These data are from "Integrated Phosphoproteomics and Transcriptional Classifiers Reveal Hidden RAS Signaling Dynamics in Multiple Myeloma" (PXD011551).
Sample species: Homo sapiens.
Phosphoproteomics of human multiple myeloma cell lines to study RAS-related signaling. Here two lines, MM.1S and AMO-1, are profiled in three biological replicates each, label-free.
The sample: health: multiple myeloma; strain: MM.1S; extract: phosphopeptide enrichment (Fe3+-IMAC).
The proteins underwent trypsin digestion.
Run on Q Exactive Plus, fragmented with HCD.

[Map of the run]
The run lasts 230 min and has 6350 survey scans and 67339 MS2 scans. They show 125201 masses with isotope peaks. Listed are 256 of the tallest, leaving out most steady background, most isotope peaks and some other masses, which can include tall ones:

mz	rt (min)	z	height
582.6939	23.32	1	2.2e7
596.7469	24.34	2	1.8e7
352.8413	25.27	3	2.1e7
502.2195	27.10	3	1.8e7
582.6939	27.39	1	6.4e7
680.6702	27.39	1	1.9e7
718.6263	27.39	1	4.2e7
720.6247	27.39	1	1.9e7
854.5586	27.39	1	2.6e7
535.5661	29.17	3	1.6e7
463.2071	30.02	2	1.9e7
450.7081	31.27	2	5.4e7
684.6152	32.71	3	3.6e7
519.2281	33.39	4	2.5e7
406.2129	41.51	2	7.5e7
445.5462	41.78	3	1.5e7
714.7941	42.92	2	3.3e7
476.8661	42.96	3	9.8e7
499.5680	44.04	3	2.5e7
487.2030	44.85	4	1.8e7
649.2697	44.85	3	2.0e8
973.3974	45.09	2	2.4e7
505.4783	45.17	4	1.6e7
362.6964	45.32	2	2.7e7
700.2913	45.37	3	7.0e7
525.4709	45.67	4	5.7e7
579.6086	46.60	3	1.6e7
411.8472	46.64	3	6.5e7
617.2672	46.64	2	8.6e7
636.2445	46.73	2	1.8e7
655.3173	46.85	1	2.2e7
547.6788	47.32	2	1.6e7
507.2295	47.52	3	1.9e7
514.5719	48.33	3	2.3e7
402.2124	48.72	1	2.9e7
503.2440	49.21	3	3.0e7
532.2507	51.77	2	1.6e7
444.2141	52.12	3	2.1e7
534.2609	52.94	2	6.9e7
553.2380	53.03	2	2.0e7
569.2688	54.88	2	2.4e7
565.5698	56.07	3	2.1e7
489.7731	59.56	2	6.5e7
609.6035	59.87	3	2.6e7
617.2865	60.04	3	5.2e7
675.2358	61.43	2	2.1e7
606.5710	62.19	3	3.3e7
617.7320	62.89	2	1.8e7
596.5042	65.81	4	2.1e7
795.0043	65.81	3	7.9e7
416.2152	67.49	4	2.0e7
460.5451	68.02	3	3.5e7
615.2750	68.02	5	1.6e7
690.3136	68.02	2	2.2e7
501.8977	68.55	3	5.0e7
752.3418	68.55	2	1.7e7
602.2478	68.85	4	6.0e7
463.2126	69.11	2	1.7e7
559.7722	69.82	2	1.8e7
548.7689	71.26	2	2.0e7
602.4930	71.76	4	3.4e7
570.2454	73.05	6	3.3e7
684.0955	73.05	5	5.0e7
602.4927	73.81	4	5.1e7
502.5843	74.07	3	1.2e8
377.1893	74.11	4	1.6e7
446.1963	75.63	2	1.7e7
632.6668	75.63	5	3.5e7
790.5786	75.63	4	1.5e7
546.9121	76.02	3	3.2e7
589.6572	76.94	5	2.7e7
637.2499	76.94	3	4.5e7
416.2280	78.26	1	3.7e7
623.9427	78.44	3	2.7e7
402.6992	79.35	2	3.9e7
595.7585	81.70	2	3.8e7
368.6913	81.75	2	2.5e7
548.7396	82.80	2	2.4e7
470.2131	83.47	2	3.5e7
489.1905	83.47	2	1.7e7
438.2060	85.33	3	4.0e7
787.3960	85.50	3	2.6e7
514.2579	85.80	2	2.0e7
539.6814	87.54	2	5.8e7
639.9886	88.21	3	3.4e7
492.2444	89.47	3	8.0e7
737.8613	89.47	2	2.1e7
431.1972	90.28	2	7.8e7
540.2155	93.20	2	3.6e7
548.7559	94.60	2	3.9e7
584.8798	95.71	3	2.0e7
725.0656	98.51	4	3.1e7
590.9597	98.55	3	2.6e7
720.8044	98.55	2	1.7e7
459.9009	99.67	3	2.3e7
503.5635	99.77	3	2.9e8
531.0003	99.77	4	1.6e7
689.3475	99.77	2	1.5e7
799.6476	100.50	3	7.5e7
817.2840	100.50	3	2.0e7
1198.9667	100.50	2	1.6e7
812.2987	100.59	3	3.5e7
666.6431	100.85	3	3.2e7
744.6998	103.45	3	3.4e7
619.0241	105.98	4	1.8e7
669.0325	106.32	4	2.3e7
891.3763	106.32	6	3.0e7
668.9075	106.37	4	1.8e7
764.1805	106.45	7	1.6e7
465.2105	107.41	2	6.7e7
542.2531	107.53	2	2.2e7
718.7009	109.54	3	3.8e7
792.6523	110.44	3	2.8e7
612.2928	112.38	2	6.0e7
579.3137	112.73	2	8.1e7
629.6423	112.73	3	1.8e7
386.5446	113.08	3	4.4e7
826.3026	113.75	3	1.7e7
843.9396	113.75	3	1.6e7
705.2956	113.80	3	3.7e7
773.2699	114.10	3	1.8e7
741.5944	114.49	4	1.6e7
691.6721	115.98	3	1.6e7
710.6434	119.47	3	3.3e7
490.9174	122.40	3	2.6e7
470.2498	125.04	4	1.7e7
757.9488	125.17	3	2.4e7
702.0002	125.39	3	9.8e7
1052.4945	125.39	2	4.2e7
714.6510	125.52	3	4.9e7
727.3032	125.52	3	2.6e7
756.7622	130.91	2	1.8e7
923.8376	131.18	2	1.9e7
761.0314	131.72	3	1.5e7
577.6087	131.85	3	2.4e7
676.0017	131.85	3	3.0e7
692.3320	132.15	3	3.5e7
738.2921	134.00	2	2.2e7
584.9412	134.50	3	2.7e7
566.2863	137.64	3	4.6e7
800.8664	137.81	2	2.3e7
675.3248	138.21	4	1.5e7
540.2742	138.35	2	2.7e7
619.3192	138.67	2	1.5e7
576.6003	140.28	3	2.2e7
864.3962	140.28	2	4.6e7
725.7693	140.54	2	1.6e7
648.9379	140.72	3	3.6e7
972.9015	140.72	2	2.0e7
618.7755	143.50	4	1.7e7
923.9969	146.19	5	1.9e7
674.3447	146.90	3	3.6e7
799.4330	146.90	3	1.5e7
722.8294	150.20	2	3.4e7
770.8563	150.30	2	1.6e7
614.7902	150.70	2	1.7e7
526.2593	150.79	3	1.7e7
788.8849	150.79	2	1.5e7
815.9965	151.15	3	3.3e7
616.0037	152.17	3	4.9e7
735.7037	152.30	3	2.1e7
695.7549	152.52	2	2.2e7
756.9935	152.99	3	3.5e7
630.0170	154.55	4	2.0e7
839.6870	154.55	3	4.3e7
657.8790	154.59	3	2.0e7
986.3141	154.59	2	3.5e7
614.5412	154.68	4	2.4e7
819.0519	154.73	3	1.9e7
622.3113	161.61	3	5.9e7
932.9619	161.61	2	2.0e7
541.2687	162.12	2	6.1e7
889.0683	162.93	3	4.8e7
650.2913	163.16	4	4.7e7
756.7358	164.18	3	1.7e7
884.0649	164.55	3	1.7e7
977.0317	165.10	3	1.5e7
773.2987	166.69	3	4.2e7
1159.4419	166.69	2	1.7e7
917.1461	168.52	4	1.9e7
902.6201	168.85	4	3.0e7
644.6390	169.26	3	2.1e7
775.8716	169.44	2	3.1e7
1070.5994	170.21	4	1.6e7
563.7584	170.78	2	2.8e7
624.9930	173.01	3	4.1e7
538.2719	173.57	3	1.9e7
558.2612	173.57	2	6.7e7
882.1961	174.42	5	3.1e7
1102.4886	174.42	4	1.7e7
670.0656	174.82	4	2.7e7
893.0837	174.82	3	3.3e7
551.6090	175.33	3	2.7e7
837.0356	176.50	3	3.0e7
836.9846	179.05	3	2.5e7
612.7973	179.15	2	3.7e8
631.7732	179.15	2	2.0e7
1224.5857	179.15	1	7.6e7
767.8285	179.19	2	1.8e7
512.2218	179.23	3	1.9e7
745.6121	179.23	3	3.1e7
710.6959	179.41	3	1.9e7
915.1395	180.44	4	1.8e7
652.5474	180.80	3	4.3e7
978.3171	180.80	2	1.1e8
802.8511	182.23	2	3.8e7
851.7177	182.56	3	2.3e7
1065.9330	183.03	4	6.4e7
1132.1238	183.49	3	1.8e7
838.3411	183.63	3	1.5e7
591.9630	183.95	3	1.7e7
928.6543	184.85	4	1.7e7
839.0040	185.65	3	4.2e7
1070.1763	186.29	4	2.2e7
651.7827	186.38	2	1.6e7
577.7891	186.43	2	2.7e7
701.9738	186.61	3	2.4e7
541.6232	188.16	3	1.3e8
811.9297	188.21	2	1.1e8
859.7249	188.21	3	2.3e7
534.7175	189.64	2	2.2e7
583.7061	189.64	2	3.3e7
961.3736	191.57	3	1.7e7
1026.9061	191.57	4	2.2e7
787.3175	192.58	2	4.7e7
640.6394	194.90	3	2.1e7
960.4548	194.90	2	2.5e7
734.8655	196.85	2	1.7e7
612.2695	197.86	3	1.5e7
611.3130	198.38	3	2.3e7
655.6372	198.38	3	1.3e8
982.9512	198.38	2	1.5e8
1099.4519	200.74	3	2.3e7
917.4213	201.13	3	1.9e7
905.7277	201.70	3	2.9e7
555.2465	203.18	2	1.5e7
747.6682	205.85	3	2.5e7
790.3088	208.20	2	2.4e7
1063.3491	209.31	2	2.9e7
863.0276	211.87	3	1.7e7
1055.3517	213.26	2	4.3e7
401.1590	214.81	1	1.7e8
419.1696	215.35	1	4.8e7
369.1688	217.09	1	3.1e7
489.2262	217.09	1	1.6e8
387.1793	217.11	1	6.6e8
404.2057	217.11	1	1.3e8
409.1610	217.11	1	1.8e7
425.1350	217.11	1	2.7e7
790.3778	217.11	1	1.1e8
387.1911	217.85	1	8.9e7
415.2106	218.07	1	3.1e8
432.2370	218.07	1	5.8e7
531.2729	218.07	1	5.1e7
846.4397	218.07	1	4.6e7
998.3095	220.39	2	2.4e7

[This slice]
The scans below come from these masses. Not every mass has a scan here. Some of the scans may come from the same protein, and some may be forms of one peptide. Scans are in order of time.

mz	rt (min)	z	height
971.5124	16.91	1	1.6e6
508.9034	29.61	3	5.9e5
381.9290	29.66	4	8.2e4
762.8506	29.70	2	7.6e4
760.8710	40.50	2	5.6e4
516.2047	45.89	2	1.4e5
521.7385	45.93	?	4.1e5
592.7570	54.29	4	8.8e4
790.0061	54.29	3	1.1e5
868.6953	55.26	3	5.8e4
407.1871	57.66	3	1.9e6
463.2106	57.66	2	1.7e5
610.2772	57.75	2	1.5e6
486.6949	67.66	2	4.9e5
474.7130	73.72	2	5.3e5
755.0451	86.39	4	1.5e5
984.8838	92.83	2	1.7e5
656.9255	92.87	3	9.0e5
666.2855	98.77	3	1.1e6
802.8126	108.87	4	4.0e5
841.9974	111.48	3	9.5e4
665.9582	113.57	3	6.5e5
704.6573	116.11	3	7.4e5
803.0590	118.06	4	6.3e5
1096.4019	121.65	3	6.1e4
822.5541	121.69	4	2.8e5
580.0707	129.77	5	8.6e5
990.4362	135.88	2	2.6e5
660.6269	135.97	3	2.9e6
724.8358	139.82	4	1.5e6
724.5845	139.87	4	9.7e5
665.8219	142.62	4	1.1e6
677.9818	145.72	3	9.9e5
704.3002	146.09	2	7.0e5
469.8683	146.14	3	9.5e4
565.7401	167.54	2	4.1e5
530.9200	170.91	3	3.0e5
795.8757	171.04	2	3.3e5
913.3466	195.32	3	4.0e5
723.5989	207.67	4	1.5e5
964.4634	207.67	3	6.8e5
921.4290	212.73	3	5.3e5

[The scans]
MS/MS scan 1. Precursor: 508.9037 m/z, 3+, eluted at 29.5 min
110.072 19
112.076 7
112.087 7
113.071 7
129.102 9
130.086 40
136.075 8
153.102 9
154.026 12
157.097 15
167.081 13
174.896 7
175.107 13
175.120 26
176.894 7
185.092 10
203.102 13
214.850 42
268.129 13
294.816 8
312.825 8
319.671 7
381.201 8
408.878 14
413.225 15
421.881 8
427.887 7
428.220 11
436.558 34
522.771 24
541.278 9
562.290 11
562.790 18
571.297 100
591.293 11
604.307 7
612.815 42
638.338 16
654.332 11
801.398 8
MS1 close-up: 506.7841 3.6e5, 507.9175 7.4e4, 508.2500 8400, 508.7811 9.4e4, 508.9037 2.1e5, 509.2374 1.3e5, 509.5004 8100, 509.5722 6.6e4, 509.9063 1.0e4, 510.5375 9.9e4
Explained peaks:
  110.072 imm(H)
  112.087 imm(R-NH3)
  136.075 imm(Y)
  175.107 a2
  175.120 y1
  185.092 b2-H2O
  203.102 b2
  319.671 y5²⁺
  381.201 y9³⁺
  413.225 y3
  522.771 y8²⁺
  541.278 y4
  562.290 y9-H2O²⁺
  562.790 y9-NH3²⁺
  571.297 y9²⁺
  612.815 y10-H3PO4²⁺
  638.338 y5
  801.398 y6
Peptide: TTT(ph)PSRYPQHTR - confident, 98%
Source protein: Myocyte-specific enhancer factor 2C (MEF2C, Q06413)

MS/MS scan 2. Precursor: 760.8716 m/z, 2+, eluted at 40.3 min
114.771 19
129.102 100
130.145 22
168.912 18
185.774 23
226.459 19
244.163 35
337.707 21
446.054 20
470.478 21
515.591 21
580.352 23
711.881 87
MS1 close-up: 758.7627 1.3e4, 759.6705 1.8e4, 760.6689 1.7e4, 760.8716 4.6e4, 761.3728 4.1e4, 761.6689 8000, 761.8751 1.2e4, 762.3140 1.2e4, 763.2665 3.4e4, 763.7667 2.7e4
Explained peaks:
  129.102 y1-H2O
  244.163 y2
  580.352 y6-H3PO4
  711.881 parent-H3PO4²⁺
Peptide: KVNEEKDGPIS(ph)PK - tentative, 60%
Source protein: PH-interacting protein (PHIP, Q8WWQ0), if the peptide is right

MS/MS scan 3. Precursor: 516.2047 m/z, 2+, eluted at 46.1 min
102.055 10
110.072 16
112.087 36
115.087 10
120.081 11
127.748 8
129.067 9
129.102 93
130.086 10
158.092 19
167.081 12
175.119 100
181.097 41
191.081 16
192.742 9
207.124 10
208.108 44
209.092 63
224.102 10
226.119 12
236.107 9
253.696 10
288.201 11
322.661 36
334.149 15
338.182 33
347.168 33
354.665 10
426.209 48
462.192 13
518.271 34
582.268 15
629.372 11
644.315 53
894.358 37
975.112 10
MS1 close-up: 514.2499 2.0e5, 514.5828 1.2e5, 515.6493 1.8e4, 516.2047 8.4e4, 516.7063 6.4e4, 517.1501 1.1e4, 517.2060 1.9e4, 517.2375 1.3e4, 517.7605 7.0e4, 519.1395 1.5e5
Explained peaks:
  112.087 imm(R-NH3)
  158.092 y1-NH3
  175.119 y1
  208.108 b2-H2O
  209.092 b2-NH3
  226.119 b2
  338.182 y2
  354.665 y6-H3PO4²⁺
  518.271 y4-CH4SO
  582.268 y4
Peptide: QPGS(ph)PM(ox)YR - confident, 99%
Source protein: Ubiquitin carboxyl-terminal hydrolase 36 (USP36, Q9P275)

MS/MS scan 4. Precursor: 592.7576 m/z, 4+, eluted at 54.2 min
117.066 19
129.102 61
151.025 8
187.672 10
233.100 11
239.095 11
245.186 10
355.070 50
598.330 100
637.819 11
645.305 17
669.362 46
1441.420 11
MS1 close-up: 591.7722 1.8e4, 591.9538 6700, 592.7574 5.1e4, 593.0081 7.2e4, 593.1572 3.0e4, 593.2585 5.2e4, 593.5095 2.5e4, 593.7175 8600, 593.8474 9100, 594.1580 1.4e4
Explained peaks:
  117.066 a2
  598.330 y5
  637.819 y12²⁺
  669.362 y6
Peptide: GSSSSS(ph)PEHSASSDSTKAPQTPR - doubtful, 25% / GS(ph)SSSSPEHSASSDSTKAPQTPR - doubtful, 5% / GSSSS(ph)SPEHSASSDSTKAPQTPR - doubtful, 5% / GSSS(ph)SSPEHSASSDSTKAPQTPR - doubtful, 5%
The doubt is over which residue is modified.
Source protein: Ubiquitin carboxyl-terminal hydrolase 36 (USP36, Q9P275), if the peptide is right

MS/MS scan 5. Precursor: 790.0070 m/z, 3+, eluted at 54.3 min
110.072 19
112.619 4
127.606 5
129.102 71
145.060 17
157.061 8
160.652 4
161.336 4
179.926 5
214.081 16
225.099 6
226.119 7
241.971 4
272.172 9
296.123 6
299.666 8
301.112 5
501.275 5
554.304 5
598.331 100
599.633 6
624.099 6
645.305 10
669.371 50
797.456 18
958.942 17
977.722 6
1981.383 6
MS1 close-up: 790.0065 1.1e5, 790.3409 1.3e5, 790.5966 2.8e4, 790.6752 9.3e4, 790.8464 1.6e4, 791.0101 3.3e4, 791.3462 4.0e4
Explained peaks:
  110.072 imm(H)
  145.060 b2
  214.081 b3-H2O
  225.099 int(HS)
  226.119 int(PQ)
  272.172 y2
  299.666 y5²⁺
  301.112 b4-H2O
  501.275 y4
  598.331 y5
  669.371 y6
  797.456 y7
Peptide: GSSSSS(ph)PEHSASSDSTKAPQTPR - doubtful, 20% / GSSSSSPEHSASS(ph)DSTKAPQTPR - doubtful, 15% / GSSSSSPEHSASSDS(ph)TKAPQTPR - doubtful, 15% / GSSSSSPEHSAS(ph)SDSTKAPQTPR - doubtful, 10%
The doubt is over which residue is modified.
Source protein: Ubiquitin carboxyl-terminal hydrolase 36 (USP36, Q9P275), if the peptide is right

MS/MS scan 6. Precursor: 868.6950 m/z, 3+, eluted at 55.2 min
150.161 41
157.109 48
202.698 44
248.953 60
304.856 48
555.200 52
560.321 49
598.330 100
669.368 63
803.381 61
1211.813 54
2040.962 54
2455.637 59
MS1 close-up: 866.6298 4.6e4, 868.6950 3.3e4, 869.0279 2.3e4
Explained peaks: none
Peptide: none found

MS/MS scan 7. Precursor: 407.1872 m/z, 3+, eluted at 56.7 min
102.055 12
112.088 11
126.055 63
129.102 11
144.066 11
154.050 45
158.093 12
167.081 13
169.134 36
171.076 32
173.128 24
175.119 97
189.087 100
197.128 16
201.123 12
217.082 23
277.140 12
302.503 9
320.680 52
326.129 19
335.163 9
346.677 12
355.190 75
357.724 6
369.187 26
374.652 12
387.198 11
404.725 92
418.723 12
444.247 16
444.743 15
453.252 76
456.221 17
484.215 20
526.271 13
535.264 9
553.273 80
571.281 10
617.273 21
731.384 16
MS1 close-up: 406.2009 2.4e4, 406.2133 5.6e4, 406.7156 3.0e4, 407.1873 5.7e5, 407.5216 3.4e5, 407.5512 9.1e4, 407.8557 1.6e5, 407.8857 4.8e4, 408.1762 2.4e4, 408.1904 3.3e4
Explained peaks:
  102.055 imm(E)
  112.088 imm(R-NH3)
  158.093 y1-NH3
  169.134 int(PV-CO)
  175.119 y1
  189.087 a2
  197.128 int(PV)
  217.082 b2
  320.680 y5²⁺
  335.163 y8³⁺
  355.190 y6-H3PO4²⁺
  369.187 int(PRD)
  404.725 y7-H3PO4²⁺
  453.252 y8-H3PO4²⁺
  526.271 y4-NH3
Peptide: SEPVS(ph)PPRDR - fairly confident, 95%
Source protein: Myocyte-specific enhancer factor 2C (MEF2C, Q06413)

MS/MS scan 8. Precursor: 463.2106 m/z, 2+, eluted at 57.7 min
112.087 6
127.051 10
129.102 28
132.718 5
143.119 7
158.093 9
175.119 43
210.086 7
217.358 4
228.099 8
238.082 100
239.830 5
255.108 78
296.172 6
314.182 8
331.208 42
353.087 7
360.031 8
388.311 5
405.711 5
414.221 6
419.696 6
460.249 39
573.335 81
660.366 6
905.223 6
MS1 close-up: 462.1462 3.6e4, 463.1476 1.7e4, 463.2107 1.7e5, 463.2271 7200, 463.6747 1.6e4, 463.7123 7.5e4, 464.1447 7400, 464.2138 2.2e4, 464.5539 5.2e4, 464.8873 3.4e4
Explained peaks:
  112.087 imm(R-NH3)
  127.051 b2-H3PO4
  158.093 y1-NH3
  175.119 y1
  255.108 b3-H3PO4
  314.182 y3-NH3
  331.208 y3
  353.087 b3
  414.221 parent-H3PO4²⁺
  460.249 y4
  573.335 y5
Peptide: S(ph)GQIEGVR - confident, 99%
Source protein: PH-interacting protein (PHIP, Q8WWQ0)

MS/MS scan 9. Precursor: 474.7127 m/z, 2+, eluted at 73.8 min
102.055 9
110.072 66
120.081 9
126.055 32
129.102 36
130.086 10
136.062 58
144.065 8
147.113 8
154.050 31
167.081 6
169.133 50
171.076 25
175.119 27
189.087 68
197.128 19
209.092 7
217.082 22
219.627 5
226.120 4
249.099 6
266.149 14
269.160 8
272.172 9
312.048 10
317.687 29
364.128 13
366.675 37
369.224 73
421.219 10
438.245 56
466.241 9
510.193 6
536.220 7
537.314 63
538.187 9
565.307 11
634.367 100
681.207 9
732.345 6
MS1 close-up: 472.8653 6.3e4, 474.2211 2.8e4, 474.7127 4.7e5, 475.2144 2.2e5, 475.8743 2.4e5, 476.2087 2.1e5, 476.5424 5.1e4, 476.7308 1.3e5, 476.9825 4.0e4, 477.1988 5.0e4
Explained peaks:
  102.055 imm(E)
  169.133 int(PV-CO)
  175.119 y1
  189.087 a2
  197.128 int(PV)
  217.082 b2
  219.627 y4-H3PO4²⁺
  269.160 y5-H3PO4²⁺
  272.172 y2
  317.687 y6-H3PO4²⁺
  364.128 int(PVS(ph))
  366.675 y6²⁺
  369.224 y3
  438.245 y4-H3PO4
  536.220 y4
  537.314 y5-H3PO4
  634.367 y6-H3PO4
  732.345 y6
Peptide: SEPVS(ph)PPR - confident, 99%
Source protein: Myocyte-specific enhancer factor 2C (MEF2C, Q06413)

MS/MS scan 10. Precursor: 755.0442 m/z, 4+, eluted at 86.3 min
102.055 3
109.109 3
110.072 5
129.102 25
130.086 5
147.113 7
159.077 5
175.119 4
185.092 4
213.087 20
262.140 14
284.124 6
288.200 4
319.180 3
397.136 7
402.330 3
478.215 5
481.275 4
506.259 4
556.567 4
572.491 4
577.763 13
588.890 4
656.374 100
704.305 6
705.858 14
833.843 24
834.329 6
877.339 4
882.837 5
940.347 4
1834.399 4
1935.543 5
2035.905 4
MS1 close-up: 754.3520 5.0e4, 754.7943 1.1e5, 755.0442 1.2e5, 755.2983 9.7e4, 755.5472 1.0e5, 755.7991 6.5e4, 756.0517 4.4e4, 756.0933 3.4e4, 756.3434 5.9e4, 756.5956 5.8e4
Explained peaks:
  102.055 imm(E)
  110.072 imm(H)
  129.102 b2²⁺
  130.086 y1-NH3
  147.113 y1
  262.140 y2
  284.124 int(PDA)
  478.215 y4
  577.763 b11-H3PO4²⁺
  588.890 y16³⁺
  704.305 y6
  833.843 y16-H3PO4²⁺
  882.837 y16²⁺
  940.347 y17²⁺
Peptide: KKGLNGC(cam)DS(ph)PDPDADDSVGHS(ph)PESEDK at M+1 - leaning, 75% / KKGLNGC(cam)DS(ph)PDPDADDS(ph)VGHSPESEDK at M+1 - doubtful, 15%
The doubt is over which residue is modified.
Source protein: Myocyte-specific enhancer factor 2C (MEF2C, Q06413)

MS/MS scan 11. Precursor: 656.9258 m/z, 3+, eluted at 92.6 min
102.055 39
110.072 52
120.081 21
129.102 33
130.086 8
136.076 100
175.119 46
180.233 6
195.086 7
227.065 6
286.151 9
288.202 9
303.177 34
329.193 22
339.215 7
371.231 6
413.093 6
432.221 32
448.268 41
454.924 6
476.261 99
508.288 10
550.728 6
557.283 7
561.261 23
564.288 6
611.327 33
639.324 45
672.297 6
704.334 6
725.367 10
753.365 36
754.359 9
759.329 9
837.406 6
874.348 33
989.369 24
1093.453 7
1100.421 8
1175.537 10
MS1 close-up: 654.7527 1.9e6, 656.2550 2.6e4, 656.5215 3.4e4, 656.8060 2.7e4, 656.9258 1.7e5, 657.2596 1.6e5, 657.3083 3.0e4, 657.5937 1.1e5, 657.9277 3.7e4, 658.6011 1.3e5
Explained peaks:
  102.055 imm(E)
  120.081 imm(F)
  136.076 imm(Y)
  175.119 y1
  286.151 y2-NH3
  303.177 y2
  329.193 b3
  432.221 y3
  448.268 a4
  476.261 b4
  561.261 y4
  611.327 a5
  639.324 b5
  672.297 y5-H2O
  725.367 a6
  753.365 b6
  759.329 y6-H3PO4
  874.348 y7-H3PO4
Peptide: RTAFYNEDDS(ph)EEEQR - confident, 99%
Source protein: PH-interacting protein (PHIP, Q8WWQ0)

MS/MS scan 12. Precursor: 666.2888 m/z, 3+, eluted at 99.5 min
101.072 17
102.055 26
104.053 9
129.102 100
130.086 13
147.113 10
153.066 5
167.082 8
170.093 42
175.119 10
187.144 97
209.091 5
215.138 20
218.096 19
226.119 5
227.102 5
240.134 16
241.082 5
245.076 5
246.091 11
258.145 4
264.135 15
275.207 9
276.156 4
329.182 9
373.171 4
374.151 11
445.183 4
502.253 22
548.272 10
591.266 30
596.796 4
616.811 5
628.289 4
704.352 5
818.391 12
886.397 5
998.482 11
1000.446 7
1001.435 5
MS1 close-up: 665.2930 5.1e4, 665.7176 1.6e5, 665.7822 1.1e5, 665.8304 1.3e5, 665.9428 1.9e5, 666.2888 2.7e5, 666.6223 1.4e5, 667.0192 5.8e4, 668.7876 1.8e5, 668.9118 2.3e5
Explained peaks:
  101.072 imm(Q)
  104.053 imm(M)
  175.119 y1
  218.096 a2
  246.091 b2
  374.151 b3
  445.183 b4
  591.266 y5
  704.352 y6
  818.391 y7
  998.482 y9-CH4SO
Peptide: NMQAKS(ph)PPPM(ox)NLGMNNR at M+1 - leaning, 75%
Source protein: Myocyte-specific enhancer factor 2C (MEF2C, Q06413), if the peptide is right

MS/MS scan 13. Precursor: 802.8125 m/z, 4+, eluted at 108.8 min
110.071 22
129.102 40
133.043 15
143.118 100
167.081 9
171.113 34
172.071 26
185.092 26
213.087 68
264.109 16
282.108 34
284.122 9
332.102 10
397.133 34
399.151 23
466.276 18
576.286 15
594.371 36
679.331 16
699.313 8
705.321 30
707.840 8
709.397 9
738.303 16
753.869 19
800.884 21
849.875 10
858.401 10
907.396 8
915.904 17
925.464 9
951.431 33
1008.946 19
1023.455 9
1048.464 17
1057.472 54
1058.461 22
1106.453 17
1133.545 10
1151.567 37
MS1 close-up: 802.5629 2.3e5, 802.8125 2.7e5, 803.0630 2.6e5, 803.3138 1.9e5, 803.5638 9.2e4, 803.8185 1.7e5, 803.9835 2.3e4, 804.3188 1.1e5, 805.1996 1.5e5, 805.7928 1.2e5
Explained peaks:
  110.071 imm(H)
  129.102 y1-H2O
  133.043 imm(C(cam))
  143.118 a2
  171.113 b2
  172.071 int(NG)
  185.092 int(PD-CO)
  213.087 int(PD)
  284.122 int(PDA)
  332.102 int(NGC(cam))
  399.151 int(DPDA)
  466.276 y3
  576.286 y9²⁺
  594.371 y4
  679.331 y11-H3PO4²⁺
  707.840 y12-H3PO4²⁺
  709.397 y5
  800.884 y14-H3PO4²⁺
  849.875 y14²⁺
  858.401 y15-H3PO4²⁺
  907.396 y15²⁺
  925.464 y7
  951.431 y17-H3PO4²⁺
  1008.946 y18-H3PO4²⁺
  1057.472 y19-H3PO4²⁺
  1106.453 y19²⁺
  1133.545 y9-H2O
  1151.567 y9
Peptide: GLNGC(cam)DS(ph)PDPDADDSVGHS(ph)PESEDKYRK at M+1 - confident, 98%
Source protein: Myocyte-specific enhancer factor 2C (MEF2C, Q06413)

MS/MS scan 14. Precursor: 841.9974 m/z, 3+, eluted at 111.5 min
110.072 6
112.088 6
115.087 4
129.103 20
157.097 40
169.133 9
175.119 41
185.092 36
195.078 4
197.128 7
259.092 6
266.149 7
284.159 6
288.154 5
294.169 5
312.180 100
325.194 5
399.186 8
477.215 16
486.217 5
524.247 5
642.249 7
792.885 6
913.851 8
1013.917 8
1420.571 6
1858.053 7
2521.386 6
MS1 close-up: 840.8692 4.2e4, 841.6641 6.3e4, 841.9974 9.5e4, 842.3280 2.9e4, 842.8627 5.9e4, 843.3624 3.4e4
Explained peaks:
  110.072 imm(H)
  112.088 imm(R-NH3)
  157.097 a2
  169.133 int(PV-CO)
  175.119 y1
  185.092 b2
  197.128 int(PV)
  266.149 b3-H2O
  284.159 b3
  288.154 int(SLS)
  294.169 y2-H2O
  312.180 y2
  399.186 b4
  477.215 y8-H3PO4²⁺
  486.217 b5
  913.851 y16-H3PO4²⁺
  1013.917 y18-H3PO4²⁺
Peptide: SPVDSLSSC(cam)SSSYDGS(ph)DREDHR at M+1 - leaning, 80%
Source protein: Myocyte-specific enhancer factor 2C (MEF2C, Q06413), if the peptide is right

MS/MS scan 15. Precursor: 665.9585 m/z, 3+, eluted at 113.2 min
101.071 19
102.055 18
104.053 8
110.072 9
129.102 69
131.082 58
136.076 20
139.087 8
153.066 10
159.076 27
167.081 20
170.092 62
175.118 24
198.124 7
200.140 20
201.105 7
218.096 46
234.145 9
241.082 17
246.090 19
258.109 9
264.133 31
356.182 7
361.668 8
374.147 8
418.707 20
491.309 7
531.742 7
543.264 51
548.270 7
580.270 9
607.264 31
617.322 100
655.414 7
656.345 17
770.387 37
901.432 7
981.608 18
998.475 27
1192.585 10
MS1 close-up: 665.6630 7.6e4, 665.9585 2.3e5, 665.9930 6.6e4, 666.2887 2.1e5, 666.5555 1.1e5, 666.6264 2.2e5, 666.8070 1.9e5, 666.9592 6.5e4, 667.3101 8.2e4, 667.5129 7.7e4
Explained peaks:
  101.071 imm(Q)
  104.053 imm(M)
  175.118 y1
  218.096 a2
  246.090 b2
  374.147 b3
  418.707 b8-H3PO4²⁺
  531.742 y9²⁺
  543.264 y5-CH4SO
  548.270 y10-CH4SO²⁺
  580.270 y10²⁺
  607.264 y5
  656.345 y6-CH4SO
  770.387 y7-CH4SO
  901.432 y8-CH4SO
  998.475 y9-CH4SO
  1192.585 y11-CH4SO
Peptide: NMQAKS(ph)PPPMNLGM(ox)NNR - fairly confident, 85%
Source protein: Myocyte-specific enhancer factor 2C (MEF2C, Q06413)

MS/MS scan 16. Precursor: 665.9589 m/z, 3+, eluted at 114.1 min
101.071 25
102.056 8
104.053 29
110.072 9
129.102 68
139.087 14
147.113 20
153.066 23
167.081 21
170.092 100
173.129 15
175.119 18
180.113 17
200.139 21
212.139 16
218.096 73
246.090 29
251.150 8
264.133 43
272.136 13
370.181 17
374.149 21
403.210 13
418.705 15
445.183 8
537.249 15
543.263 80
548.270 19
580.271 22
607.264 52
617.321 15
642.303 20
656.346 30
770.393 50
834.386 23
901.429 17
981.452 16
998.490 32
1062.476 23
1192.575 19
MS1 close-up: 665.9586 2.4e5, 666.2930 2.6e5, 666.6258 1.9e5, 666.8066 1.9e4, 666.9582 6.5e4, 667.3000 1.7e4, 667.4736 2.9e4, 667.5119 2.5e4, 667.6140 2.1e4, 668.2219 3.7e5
The same precursor as scan 15. The peaks in common include scan 15's b2, b3, y1, y5 and y10²⁺.
Explained peaks:
  101.071 imm(Q)
  104.053 imm(M)
  175.119 y1
  218.096 a2
  246.090 b2
  272.136 y2-NH3
  370.181 b7-H3PO4²⁺
  374.149 b3
  403.210 y3
  418.705 b8-H3PO4²⁺
  445.183 b4
  537.249 int(PPPMN)
  543.263 y5-CH4SO
  548.270 y10-CH4SO²⁺
  580.271 y10²⁺
  607.264 y5
  642.303 b6-H3PO4
  656.346 y6-CH4SO
  770.393 y7-CH4SO
  834.386 y7
  901.429 y8-CH4SO
  998.490 y9-CH4SO
  1062.476 y9
Peptide: NMQAKS(ph)PPPMNLGM(ox)NNR - confident, 99%
Source protein: Myocyte-specific enhancer factor 2C (MEF2C, Q06413)

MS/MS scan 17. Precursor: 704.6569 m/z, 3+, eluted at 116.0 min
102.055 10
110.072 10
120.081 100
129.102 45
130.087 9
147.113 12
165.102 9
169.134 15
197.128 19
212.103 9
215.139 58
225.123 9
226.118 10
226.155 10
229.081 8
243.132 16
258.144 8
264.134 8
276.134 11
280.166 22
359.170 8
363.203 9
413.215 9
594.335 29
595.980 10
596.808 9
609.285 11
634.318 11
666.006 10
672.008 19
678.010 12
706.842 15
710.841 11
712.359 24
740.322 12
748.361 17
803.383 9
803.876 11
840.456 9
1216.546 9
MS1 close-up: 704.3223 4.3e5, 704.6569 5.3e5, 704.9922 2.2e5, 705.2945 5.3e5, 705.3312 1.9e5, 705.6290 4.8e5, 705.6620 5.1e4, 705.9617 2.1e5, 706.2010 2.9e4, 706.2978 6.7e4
Explained peaks:
  102.055 a1
  110.072 imm(H)
  120.081 imm(F)
  129.102 y1-H2O
  130.087 y1-NH3
  147.113 y1
  169.134 int(PV-CO)
  197.128 int(PV)
  215.139 a2
  225.123 b2-H2O
  226.155 int(KP)
  243.132 b2
  258.144 y2-H2O
  276.134 int(FQ)
  413.215 y3
  706.842 y12²⁺
  712.359 y6
  740.322 b12-NH3²⁺
  748.361 y13-H3PO4²⁺
  840.456 y7
  1216.546 y10
Peptide: ELFQT(ph)PVC(cam)TDKPTTHEK at M+1 - fairly confident, 90%

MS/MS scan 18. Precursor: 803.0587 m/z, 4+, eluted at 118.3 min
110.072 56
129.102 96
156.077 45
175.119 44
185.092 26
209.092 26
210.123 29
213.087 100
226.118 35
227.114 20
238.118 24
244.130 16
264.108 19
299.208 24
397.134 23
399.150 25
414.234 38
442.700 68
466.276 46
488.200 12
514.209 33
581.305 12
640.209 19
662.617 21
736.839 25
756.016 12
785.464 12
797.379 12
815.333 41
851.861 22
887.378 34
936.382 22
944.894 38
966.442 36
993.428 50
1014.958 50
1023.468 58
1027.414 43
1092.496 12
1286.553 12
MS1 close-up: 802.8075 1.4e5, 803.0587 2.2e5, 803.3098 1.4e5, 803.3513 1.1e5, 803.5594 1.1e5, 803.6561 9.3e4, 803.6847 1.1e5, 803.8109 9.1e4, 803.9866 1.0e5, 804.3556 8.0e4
Explained peaks:
  110.072 imm(H)
  175.119 y1
  185.092 int(SP)
  213.087 int(PD)
  244.130 int(DK)
  299.208 b3
  399.150 int(DPDA)
  414.234 b4
  466.276 y3
  514.209 b10-H3PO4²⁺
  581.305 y4
  736.839 y13-H3PO4²⁺
  797.379 y6
  815.333 b8-H3PO4
  851.861 y15-H3PO4²⁺
  887.378 y16-H3PO4²⁺
  936.382 y16²⁺
  944.894 y17-H3PO4²⁺
  993.428 y18-H3PO4²⁺
  1023.468 y8
  1027.414 b10-H3PO4
  1092.496 y9-H2O
Peptide: KGLN(deam)GC(cam)DS(ph)PDPDADDS(ph)VGHSPESEDKYR at M+1 - fairly confident, 90%
Source protein: Myocyte-specific enhancer factor 2C (MEF2C, Q06413)

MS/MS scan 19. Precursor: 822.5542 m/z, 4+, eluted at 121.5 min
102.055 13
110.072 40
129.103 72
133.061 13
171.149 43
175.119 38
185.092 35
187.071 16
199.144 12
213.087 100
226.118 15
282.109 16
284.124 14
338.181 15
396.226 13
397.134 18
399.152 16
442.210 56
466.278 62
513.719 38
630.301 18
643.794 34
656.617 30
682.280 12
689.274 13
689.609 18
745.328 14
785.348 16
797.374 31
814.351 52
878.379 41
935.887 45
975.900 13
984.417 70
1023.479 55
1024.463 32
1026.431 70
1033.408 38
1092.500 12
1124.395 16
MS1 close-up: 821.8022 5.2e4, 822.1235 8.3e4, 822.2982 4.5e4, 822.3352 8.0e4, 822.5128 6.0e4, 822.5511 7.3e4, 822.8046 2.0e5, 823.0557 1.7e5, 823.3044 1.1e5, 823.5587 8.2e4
Explained peaks:
  102.055 imm(E)
  110.072 imm(H)
  175.119 y1
  185.092 int(PD-CO)
  187.071 int(DA)
  213.087 int(PD)
  284.124 int(PDA)
  338.181 y2
  396.226 b4-NH3
  399.152 int(DPDA)
  466.278 y3
  513.719 b10-H3PO4²⁺
  630.301 b6
  643.794 y11-H3PO4²⁺
  745.328 b7
  797.374 y6
  814.351 b8-H3PO4
  1023.479 y8
  1026.431 b10-H3PO4
  1033.408 y18-H3PO4²⁺
  1092.500 y9-H3PO4
  1124.395 b10
Peptide: KGLNGC(cam)DS(ph)PDPDADDS(ph)VGHS(ph)PESEDKYR - fairly confident, 90%
Source protein: Myocyte-specific enhancer factor 2C (MEF2C, Q06413)

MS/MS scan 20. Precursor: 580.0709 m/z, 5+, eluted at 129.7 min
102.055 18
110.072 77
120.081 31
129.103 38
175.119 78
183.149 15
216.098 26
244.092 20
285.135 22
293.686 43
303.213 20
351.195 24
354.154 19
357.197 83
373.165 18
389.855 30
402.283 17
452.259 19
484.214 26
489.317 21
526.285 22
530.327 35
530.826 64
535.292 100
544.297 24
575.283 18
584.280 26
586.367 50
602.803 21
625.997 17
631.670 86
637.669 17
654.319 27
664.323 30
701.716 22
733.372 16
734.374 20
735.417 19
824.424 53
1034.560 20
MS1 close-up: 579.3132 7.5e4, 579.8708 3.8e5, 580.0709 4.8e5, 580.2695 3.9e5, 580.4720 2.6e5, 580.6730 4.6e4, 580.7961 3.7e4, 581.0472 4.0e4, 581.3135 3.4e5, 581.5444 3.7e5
Explained peaks:
  102.055 imm(E)
  110.072 imm(H)
  120.081 imm(F)
  175.119 y1
  216.098 a2
  244.092 b2
  285.135 int(FH)
  293.686 y5²⁺
  303.213 y2
  389.855 y9³⁺
  402.283 y3
  489.317 y4
  535.292 y9-H3PO4²⁺
  584.280 y9²⁺
  586.367 y5
  664.323 y17³⁺
  733.372 y13-H3PO4²⁺
  734.374 y19³⁺
Peptide: NEFHS(ph)PIGLTRPSPDERES(ph)PSVKR at M+1 - leaning, 75% / NEFHS(ph)PIGLTRPS(ph)PDERESPSVKR at M+1 - doubtful, 10%
The doubt is over which residue is modified.
Source protein: Myocyte-specific enhancer factor 2C (MEF2C, Q06413)

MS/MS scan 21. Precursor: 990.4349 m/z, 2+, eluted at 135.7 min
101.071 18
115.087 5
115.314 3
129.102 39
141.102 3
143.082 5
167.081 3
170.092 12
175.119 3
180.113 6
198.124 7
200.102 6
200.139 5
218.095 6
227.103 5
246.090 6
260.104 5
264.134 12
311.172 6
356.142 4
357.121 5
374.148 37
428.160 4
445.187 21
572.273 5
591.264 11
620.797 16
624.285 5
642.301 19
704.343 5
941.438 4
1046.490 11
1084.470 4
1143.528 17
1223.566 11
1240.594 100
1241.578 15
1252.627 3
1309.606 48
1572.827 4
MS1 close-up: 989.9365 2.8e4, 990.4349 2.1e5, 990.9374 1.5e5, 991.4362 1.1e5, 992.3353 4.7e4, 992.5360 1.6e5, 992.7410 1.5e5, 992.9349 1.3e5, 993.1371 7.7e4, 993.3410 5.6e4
Compared with scan 15, this peptide measures about 16.00 Da lighter. Recurring here: that scan's b2, b3 and y1. Moved by the same mass, divided by the ion's charge: scan 15's y5 to 591.264, y10²⁺ to 572.273.
Explained peaks:
  101.071 imm(Q)
  175.119 y1
  200.102 int(QA)
  200.139 int(AK)
  218.095 a2
  246.090 b2
  260.104 int(MQ)
  356.142 b3-H2O
  357.121 b3-NH3
  374.148 b3
  428.160 b4-NH3
  445.187 b4
  572.273 y10²⁺
  591.264 y5
  620.797 y11²⁺
  642.301 b6-H3PO4
  704.343 y6
  941.438 parent-H3PO4²⁺
  1046.490 y9
  1143.528 y10
  1223.566 y11-NH3
  1240.594 y11
  1309.606 y12-H3PO4
Peptide: NMQAKS(ph)PPPMNLGMNNR - confident, 99%
Source protein: Myocyte-specific enhancer factor 2C (MEF2C, Q06413)

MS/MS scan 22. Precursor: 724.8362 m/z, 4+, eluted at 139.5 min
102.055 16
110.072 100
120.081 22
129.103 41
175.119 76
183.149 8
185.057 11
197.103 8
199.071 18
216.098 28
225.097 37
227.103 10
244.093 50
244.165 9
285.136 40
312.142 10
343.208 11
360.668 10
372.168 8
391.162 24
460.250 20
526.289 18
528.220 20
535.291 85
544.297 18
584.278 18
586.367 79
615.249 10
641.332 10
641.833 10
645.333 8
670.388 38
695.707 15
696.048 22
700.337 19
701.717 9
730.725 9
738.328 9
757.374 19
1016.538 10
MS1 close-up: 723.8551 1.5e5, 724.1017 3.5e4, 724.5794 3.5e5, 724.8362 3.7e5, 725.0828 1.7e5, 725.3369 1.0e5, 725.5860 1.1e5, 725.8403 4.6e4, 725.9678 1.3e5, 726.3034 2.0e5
Explained peaks:
  102.055 imm(E)
  110.072 imm(H)
  120.081 imm(F)
  175.119 y1
  197.103 int(HS-CO)
  216.098 a2
  225.097 int(HS)
  244.093 b2
  285.136 int(FH)
  372.168 int(FHS)
  391.162 b3
  528.220 b4
  535.291 y9-H3PO4²⁺
  584.278 y9²⁺
  586.367 y5
  615.249 b5
  641.332 y11-H3PO4²⁺
  641.833 y11-H3PO4²⁺ M+1
Peptide: NEFHSPIGLTRPS(ph)PDERES(ph)PSVKR at M+1 - leaning, 65% / NEFHS(ph)PIGLTRPSPDERES(ph)PSVKR at M+1 - doubtful, 15% / NEFHSPIGLT(ph)RPSPDERES(ph)PSVKR at M+1 - doubtful, 10%
The doubt is over which residue is modified.
Source protein: Myocyte-specific enhancer factor 2C (MEF2C, Q06413)

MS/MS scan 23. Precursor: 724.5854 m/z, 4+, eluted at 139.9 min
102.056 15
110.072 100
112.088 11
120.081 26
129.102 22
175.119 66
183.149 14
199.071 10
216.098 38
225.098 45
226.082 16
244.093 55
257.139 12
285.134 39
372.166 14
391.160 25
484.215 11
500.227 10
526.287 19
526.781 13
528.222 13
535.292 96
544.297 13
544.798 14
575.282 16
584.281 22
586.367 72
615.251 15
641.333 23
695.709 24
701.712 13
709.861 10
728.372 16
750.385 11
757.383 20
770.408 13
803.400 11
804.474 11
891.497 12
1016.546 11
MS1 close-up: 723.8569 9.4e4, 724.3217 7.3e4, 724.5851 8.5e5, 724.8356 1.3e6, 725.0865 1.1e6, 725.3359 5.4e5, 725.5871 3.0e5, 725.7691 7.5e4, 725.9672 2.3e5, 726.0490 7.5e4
Explained peaks:
  102.056 imm(E)
  110.072 imm(H)
  112.088 imm(R-NH3)
  120.081 imm(F)
  175.119 y1
  216.098 a2
  225.098 int(HS)
  226.082 b2-H2O
  244.093 b2
  257.139 int(FH-CO)
  285.134 int(FH)
  372.166 int(FHS)
  391.160 b3
  500.227 a4
  528.222 b4
  535.292 y9-H3PO4²⁺
  584.281 y9²⁺
  586.367 y5
  615.251 b5
  641.333 y11-H3PO4²⁺
  709.861 b13-H3PO4²⁺
Peptide: NEFHSPIGLTRPS(ph)PDERES(ph)PSVKR - leaning, 75% / NEFHSPIGLT(ph)RPSPDERES(ph)PSVKR - doubtful, 10% / NEFHS(ph)PIGLTRPSPDERES(ph)PSVKR - doubtful, 5%
The doubt is over which residue is modified.
Source protein: Myocyte-specific enhancer factor 2C (MEF2C, Q06413)

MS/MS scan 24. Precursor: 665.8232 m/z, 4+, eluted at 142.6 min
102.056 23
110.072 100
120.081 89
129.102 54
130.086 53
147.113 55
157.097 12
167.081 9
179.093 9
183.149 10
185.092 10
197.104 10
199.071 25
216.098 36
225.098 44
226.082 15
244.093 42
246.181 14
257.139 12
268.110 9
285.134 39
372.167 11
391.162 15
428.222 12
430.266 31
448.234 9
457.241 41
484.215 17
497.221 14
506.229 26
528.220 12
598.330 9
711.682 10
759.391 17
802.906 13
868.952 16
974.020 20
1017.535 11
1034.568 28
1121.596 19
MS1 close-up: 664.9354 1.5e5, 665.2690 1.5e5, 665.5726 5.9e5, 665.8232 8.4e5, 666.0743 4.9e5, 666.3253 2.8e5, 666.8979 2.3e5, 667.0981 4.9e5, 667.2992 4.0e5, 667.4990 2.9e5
Explained peaks:
  102.056 imm(E)
  110.072 imm(H)
  120.081 imm(F)
  129.102 y1-H2O
  130.086 y1-NH3
  147.113 y1
  157.097 int(SP-CO)
  167.081 int(SP-H2O)
  185.092 int(SP)
  197.104 int(HS-CO)
  216.098 a2
  225.098 int(HS)
  226.082 b2-H2O
  244.093 b2
  246.181 y2
  257.139 int(FH-CO)
  285.134 int(FH)
  372.167 int(FHS)
  391.162 b3
  430.266 y4
  457.241 y8-H3PO4²⁺
  497.221 y8-H2O²⁺
  506.229 y8²⁺
  528.220 b4
  868.952 y16-H3PO4²⁺
  974.020 y18-H3PO4²⁺
  1017.535 y19-H3PO4²⁺
Peptide: NEFHSPIGLTRPSPDERES(ph)PSVK at M+1 - fairly confident, 90%
Source protein: Myocyte-specific enhancer factor 2C (MEF2C, Q06413)

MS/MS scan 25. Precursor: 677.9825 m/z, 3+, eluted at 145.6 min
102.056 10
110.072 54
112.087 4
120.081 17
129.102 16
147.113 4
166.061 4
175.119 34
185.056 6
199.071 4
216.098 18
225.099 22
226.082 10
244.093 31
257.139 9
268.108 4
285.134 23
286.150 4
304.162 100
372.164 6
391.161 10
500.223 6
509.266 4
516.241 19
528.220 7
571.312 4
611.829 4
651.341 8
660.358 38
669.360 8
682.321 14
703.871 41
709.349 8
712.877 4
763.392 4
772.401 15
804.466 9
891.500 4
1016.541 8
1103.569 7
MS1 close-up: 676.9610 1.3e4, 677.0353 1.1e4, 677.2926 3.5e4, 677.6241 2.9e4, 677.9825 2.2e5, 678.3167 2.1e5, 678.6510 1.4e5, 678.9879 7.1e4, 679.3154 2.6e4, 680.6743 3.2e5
Explained peaks:
  102.056 imm(E)
  110.072 imm(H)
  112.087 imm(R-NH3)
  120.081 imm(F)
  175.119 y1
  216.098 a2
  225.099 int(HS)
  226.082 b2-H2O
  244.093 b2
  257.139 int(FH-CO)
  285.134 int(FH)
  286.150 y2-H2O
  304.162 y2
  372.164 int(FHS)
  391.161 b3
  500.223 a4
  516.241 y4
  528.220 b4
  611.829 y11-H3PO4²⁺
  660.358 y12-H3PO4²⁺
  682.321 y6-H3PO4
  703.871 y13-H3PO4²⁺
  709.349 y12²⁺
  772.401 y14-H3PO4²⁺
Peptide: NEFHSPIGLTRPS(ph)PDER - confident, 98%
Source protein: Myocyte-specific enhancer factor 2C (MEF2C, Q06413)

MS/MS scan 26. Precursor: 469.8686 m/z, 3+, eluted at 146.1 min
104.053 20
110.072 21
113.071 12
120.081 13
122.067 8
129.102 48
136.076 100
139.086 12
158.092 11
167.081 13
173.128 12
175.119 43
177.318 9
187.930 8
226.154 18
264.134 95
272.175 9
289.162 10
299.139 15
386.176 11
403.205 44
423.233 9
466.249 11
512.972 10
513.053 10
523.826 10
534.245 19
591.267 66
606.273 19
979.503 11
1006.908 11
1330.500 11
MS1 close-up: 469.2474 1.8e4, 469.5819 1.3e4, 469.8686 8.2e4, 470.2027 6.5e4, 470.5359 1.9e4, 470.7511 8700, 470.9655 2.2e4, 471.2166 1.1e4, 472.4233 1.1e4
Explained peaks:
  104.053 imm(M)
  158.092 y1-NH3
  167.081 b2-H3PO4
  175.119 y1
  264.134 b3-H3PO4
  289.162 y2
  386.176 y3-NH3
  403.205 y3
  534.245 y4
  591.267 y5
  606.273 b6-H3PO4
Peptide: S(ph)PPPMNLGMNNR - confident, 99%
Source protein: Myocyte-specific enhancer factor 2C (MEF2C, Q06413)

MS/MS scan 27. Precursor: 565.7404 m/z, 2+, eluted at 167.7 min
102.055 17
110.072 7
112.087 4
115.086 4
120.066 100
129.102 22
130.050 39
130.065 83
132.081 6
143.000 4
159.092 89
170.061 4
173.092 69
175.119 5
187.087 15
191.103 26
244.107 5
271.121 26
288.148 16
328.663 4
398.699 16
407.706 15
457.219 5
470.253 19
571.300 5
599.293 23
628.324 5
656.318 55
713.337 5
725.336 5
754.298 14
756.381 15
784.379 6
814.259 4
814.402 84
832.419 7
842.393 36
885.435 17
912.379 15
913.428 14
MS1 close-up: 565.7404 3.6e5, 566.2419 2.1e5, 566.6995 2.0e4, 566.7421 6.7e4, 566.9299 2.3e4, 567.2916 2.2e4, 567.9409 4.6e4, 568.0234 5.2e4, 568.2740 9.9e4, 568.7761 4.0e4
Explained peaks:
  102.055 y1-H2O
  112.087 imm(R-NH3)
  120.066 y1
  159.092 imm(W)
  173.092 y2-H2O
  191.103 y2
  244.107 int(GW)
  271.121 b2-NH3
  288.148 b2
  328.663 b6-H3PO4²⁺
  457.219 b8-H3PO4²⁺
  470.253 b4-H3PO4
  599.293 b5-H3PO4
  656.318 b6-H3PO4
  754.298 b6
  842.393 b7-H3PO4
  913.428 b8-H3PO4
Peptide: MRLS(ph)EGWAT - confident, 99%
Source protein: Myocyte-specific enhancer factor 2C (MEF2C, Q06413)

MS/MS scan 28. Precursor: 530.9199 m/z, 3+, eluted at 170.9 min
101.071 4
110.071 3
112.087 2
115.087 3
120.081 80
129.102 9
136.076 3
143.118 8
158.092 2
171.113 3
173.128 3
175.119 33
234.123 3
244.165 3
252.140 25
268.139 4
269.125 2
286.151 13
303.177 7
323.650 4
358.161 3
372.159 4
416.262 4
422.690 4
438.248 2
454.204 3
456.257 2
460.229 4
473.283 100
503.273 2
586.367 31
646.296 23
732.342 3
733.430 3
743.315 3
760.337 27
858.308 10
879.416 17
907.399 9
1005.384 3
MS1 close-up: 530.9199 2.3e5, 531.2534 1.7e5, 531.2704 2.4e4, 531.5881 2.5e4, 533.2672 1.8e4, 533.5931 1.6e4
Explained peaks:
  101.071 imm(Q)
  112.087 imm(R-NH3)
  120.081 imm(F)
  143.118 int(IG-CO)
  158.092 y1-NH3
  171.113 int(IG)
  175.119 y1
  286.151 y2-NH3
  303.177 y2
  323.650 b6-H3PO4²⁺
  416.262 y3
  454.204 b8-H3PO4²⁺
  456.257 y4-NH3
  460.229 b4-H3PO4
  473.283 y4
  586.367 y5
  646.296 b6-H3PO4
  733.430 y6
  760.337 b7-H3PO4
  858.308 b7
  907.399 b8-H3PO4
  1005.384 b8
Peptide: RSFS(ph)ADNFIGIQR - tentative, 60% / RS(ph)FSADNFIGIQR - tentative, 40%
The doubt is over which residue is modified.
Source protein: Cyclin-Y-like protein 1 (CCNYL1, Q8N7R7)

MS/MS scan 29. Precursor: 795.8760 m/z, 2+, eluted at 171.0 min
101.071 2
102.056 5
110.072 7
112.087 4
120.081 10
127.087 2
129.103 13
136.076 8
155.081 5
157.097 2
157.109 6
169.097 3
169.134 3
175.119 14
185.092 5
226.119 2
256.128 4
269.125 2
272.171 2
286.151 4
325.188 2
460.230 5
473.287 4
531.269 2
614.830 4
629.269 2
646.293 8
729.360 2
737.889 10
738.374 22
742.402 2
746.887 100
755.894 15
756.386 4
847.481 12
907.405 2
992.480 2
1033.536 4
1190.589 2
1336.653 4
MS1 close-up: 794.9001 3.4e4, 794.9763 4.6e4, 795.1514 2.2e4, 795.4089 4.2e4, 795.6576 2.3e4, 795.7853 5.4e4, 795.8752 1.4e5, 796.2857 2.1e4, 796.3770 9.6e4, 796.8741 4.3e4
Explained peaks:
  101.071 imm(Q)
  112.087 imm(R-NH3)
  120.081 imm(F)
  157.109 y1-H2O
  175.119 y1
  286.151 y2-NH3
  460.230 b4-H3PO4
  473.287 y4
  531.269 b5-H3PO4
  646.293 b6-H3PO4
  746.887 parent-H3PO4²⁺
  847.481 y7
  907.405 b8-H3PO4
  1033.536 y9
  1190.589 b11-H3PO4
  1336.653 y12-H3PO4
Peptide: RSFS(ph)ADNFIGIQR - leaning, 70% / RS(ph)FSADNFIGIQR - doubtful, 25%
The doubt is over which residue is modified.
Source protein: Cyclin-Y-like protein 1 (CCNYL1, Q8N7R7)

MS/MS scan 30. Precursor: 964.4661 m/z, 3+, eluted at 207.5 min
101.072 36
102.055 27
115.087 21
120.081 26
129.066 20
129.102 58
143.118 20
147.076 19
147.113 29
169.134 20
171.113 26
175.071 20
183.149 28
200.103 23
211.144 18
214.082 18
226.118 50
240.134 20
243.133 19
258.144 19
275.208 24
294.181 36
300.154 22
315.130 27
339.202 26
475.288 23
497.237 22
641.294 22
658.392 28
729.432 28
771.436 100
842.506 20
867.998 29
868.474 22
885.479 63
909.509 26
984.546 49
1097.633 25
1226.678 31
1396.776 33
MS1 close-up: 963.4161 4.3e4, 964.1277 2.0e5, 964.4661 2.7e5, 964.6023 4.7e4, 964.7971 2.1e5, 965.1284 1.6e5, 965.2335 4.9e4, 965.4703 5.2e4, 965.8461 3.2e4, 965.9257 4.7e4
Explained peaks:
  101.072 imm(Q)
  102.055 imm(E)
  120.081 imm(F)
  129.102 y1-H2O
  143.118 int(VA-CO)
  147.076 a2
  147.113 y1
  171.113 int(VA)
  175.071 b2
  183.149 int(PL-CO)
  200.103 int(QA)
  211.144 int(PL)
  214.082 b3-H2O
  226.118 int(PQ)
  240.134 int(EK-H2O)
  243.133 int(LE)
  258.144 int(EK)
  275.208 y2
  300.154 int(GLE)
  315.130 b4-H2O
  339.202 int(PLQ)
  475.288 y4
  497.237 int(PQAAE)
  771.436 y7
  867.998 y16²⁺
  885.479 y8
  909.509 y17-H3PO4²⁺
  984.546 y9
  1097.633 y10
  1226.678 y11
  1396.776 y13
Peptide: SSGTASS(ph)VAFT(ph)PLQGLEIVNPQAAEKK at M+1 - doubtful, 35% / SSGTAS(ph)SVAFT(ph)PLQGLEIVNPQAAEKK at M+1 - doubtful, 35% / SSGT(ph)ASSVAFT(ph)PLQGLEIVNPQAAEKK at M+1 - doubtful, 10%
The doubt is over which residue is modified.
Source protein: U4/U6 small nuclear ribonucleoprotein Prp31 (PRPF31, Q8WWY3), if the peptide is right

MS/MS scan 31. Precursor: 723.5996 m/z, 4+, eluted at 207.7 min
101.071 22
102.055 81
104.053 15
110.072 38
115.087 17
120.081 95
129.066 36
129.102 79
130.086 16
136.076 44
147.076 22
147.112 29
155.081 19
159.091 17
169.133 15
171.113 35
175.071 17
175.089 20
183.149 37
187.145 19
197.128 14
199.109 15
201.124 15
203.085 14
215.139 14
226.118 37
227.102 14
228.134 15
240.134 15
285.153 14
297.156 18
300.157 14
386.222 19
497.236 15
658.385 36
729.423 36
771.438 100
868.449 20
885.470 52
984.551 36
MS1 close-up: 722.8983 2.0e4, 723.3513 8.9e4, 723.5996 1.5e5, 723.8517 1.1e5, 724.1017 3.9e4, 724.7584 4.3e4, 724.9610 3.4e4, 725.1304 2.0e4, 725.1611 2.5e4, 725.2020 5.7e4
Explained peaks:
  101.071 imm(Q)
  102.055 imm(E)
  120.081 imm(F)
  129.102 y1-H2O
  130.086 y1-NH3
  147.076 a2
  147.112 y1
  175.071 b2
  297.156 int(PQA)
  300.157 int(GLE)
  386.222 y7²⁺
  497.236 int(PQAAE)
  771.438 y7
  868.449 y8-NH3
  885.470 y8
  984.551 y9
Peptide: SSGTAS(ph)SVAFT(ph)PLQGLEIVNPQAAEKK at M+1 - doubtful, 15% / SSGTASS(ph)VAFT(ph)PLQGLEIVNPQAAEKK at M+1 - doubtful, 15% / SSGT(ph)ASSVAFT(ph)PLQGLEIVNPQAAEKK at M+1 - doubtful, 10% / SSGTAS(ph)S(ph)VAFTPLQGLEIVNPQAAEKK at M+1 - doubtful, 5%
The doubt is over which residue is modified.
Source protein: U4/U6 small nuclear ribonucleoprotein Prp31 (PRPF31, Q8WWY3), if the peptide is right

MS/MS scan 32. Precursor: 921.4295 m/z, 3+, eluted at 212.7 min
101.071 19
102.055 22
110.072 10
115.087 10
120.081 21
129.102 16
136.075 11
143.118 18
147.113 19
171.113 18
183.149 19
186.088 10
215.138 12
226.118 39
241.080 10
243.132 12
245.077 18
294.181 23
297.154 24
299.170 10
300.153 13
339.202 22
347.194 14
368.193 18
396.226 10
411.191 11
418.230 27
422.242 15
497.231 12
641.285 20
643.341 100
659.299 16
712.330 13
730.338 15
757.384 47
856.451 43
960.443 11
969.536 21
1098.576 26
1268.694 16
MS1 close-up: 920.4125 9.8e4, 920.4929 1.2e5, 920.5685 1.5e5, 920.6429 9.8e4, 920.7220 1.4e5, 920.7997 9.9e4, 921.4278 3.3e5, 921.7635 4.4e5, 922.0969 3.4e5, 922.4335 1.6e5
Explained peaks:
  101.071 imm(Q)
  102.055 imm(E)
  120.081 imm(F)
  129.102 y1-H2O
  143.118 int(VA-CO)
  147.113 y1
  171.113 int(VA)
  186.088 int(QG)
  215.138 int(LE-CO)
  226.118 int(PQ)
  243.132 int(LE)
  297.154 int(PQA)
  299.170 int(LQG)
  300.153 int(GLE)
  339.202 int(PLQ)
  347.194 y3
  368.193 int(PQAA)
  396.226 int(PLQG)
  418.230 y4
  643.341 y6
  659.299 b8-H3PO4
  730.338 b9-H3PO4
  757.384 y7
  856.451 y8
  969.536 y9
  1098.576 y10
  1268.694 y12
Peptide: S(ph)SGTASSVAFT(ph)PLQGLEIVNPQAAEK - doubtful, 20% / SS(ph)GTASSVAFT(ph)PLQGLEIVNPQAAEK - doubtful, 20% / SSGTAS(ph)SVAFT(ph)PLQGLEIVNPQAAEK - doubtful, 20% / SSGTASS(ph)VAFT(ph)PLQGLEIVNPQAAEK - doubtful, 15%
The doubt is over which residue is modified.
Source protein: U4/U6 small nuclear ribonucleoprotein Prp31 (PRPF31, Q8WWY3), if the peptide is right

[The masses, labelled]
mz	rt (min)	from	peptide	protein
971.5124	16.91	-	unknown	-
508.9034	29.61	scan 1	TTT(ph)PSRYPQHTR	MEF2C
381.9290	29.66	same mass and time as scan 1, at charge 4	TTT(ph)PSRYPQHTR	MEF2C
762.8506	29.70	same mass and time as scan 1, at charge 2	TTT(ph)PSRYPQHTR	MEF2C
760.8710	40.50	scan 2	KVNEEKDGPIS(ph)PK (uncertain)	PHIP, if the peptide is right
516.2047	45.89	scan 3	QPGS(ph)PM(ox)YR	USP36
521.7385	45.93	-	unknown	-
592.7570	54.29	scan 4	GSSSSS(ph)PEHSASSDSTKAPQTPR (only a guess)	USP36, if the peptide is right
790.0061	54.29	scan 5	GSSSSS(ph)PEHSASSDSTKAPQTPR (only a guess)	USP36, if the peptide is right
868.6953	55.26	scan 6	unknown	-
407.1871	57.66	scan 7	SEPVS(ph)PPRDR	MEF2C
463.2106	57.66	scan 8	S(ph)GQIEGVR	PHIP
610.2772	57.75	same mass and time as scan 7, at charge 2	SEPVS(ph)PPRDR	MEF2C
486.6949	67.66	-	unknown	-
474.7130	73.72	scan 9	SEPVS(ph)PPR	MEF2C
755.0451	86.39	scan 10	KKGLNGC(cam)DS(ph)PDPDADDSVGHS(ph)PESEDK at M+1 (site uncertain)	MEF2C
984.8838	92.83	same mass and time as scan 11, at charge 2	RTAFYNEDDS(ph)EEEQR	PHIP
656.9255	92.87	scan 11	RTAFYNEDDS(ph)EEEQR	PHIP
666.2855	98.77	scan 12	NMQAKS(ph)PPPM(ox)NLGMNNR at M+1 (uncertain)	MEF2C, if the peptide is right
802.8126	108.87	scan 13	GLNGC(cam)DS(ph)PDPDADDSVGHS(ph)PESEDKYRK at M+1	MEF2C
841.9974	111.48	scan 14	SPVDSLSSC(cam)SSSYDGS(ph)DREDHR at M+1 (uncertain)	MEF2C, if the peptide is right
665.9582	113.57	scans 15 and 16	NMQAKS(ph)PPPMNLGM(ox)NNR	MEF2C
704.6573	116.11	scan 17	ELFQT(ph)PVC(cam)TDKPTTHEK at M+1	-
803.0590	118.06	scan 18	KGLN(deam)GC(cam)DS(ph)PDPDADDS(ph)VGHSPESEDKYR at M+1	MEF2C
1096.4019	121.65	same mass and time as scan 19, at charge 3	KGLNGC(cam)DS(ph)PDPDADDS(ph)VGHS(ph)PESEDKYR	MEF2C
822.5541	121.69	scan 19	KGLNGC(cam)DS(ph)PDPDADDS(ph)VGHS(ph)PESEDKYR	MEF2C
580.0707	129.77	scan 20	NEFHS(ph)PIGLTRPSPDERES(ph)PSVKR at M+1 (site uncertain)	MEF2C
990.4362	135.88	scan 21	NMQAKS(ph)PPPMNLGMNNR	MEF2C
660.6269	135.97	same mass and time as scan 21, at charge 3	NMQAKS(ph)PPPMNLGMNNR	MEF2C
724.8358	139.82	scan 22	NEFHSPIGLTRPS(ph)PDERES(ph)PSVKR at M+1 (site uncertain)	MEF2C
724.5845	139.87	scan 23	NEFHSPIGLTRPS(ph)PDERES(ph)PSVKR (site uncertain)	MEF2C
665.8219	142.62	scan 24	NEFHSPIGLTRPSPDERES(ph)PSVK at M+1	MEF2C
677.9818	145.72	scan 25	NEFHSPIGLTRPS(ph)PDER	MEF2C
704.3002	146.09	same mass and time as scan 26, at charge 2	S(ph)PPPMNLGMNNR	MEF2C
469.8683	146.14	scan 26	S(ph)PPPMNLGMNNR	MEF2C
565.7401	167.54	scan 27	MRLS(ph)EGWAT	MEF2C
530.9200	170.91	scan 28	RSFS(ph)ADNFIGIQR (site uncertain)	CCNYL1
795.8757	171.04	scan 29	RSFS(ph)ADNFIGIQR (site uncertain)	CCNYL1
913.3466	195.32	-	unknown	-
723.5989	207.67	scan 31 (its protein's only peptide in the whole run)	SSGTAS(ph)SVAFT(ph)PLQGLEIVNPQAAEKK at M+1 (only a guess)	PRPF31, if the peptide is right (rests on one peptide)
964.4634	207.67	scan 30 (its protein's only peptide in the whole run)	SSGTASS(ph)VAFT(ph)PLQGLEIVNPQAAEKK at M+1 (only a guess)	PRPF31, if the peptide is right (rests on one peptide)
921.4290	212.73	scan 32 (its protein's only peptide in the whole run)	S(ph)SGTASSVAFT(ph)PLQGLEIVNPQAAEK (only a guess)	PRPF31, if the peptide is right (rests on one peptide)

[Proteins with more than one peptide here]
- Scans 1, 7, 9, 10, 13, 15, 16, 18, 19, 20, 21, 22, 23, 24, 25, 26 and 27: 12 peptides of Myocyte-specific enhancer factor 2C (MEF2C, Q06413). These scans cover residues 90-119, 235-251, 392-413 and 441-473 of its 473 residues. Scans 12 and 14 may belong here too.
- Scans 8 and 11: 2 peptides of PH-interacting protein (PHIP, Q8WWQ0). These scans cover residues 692-699 and 1774-1788 of its 1821 residues. Scan 2 may belong here too.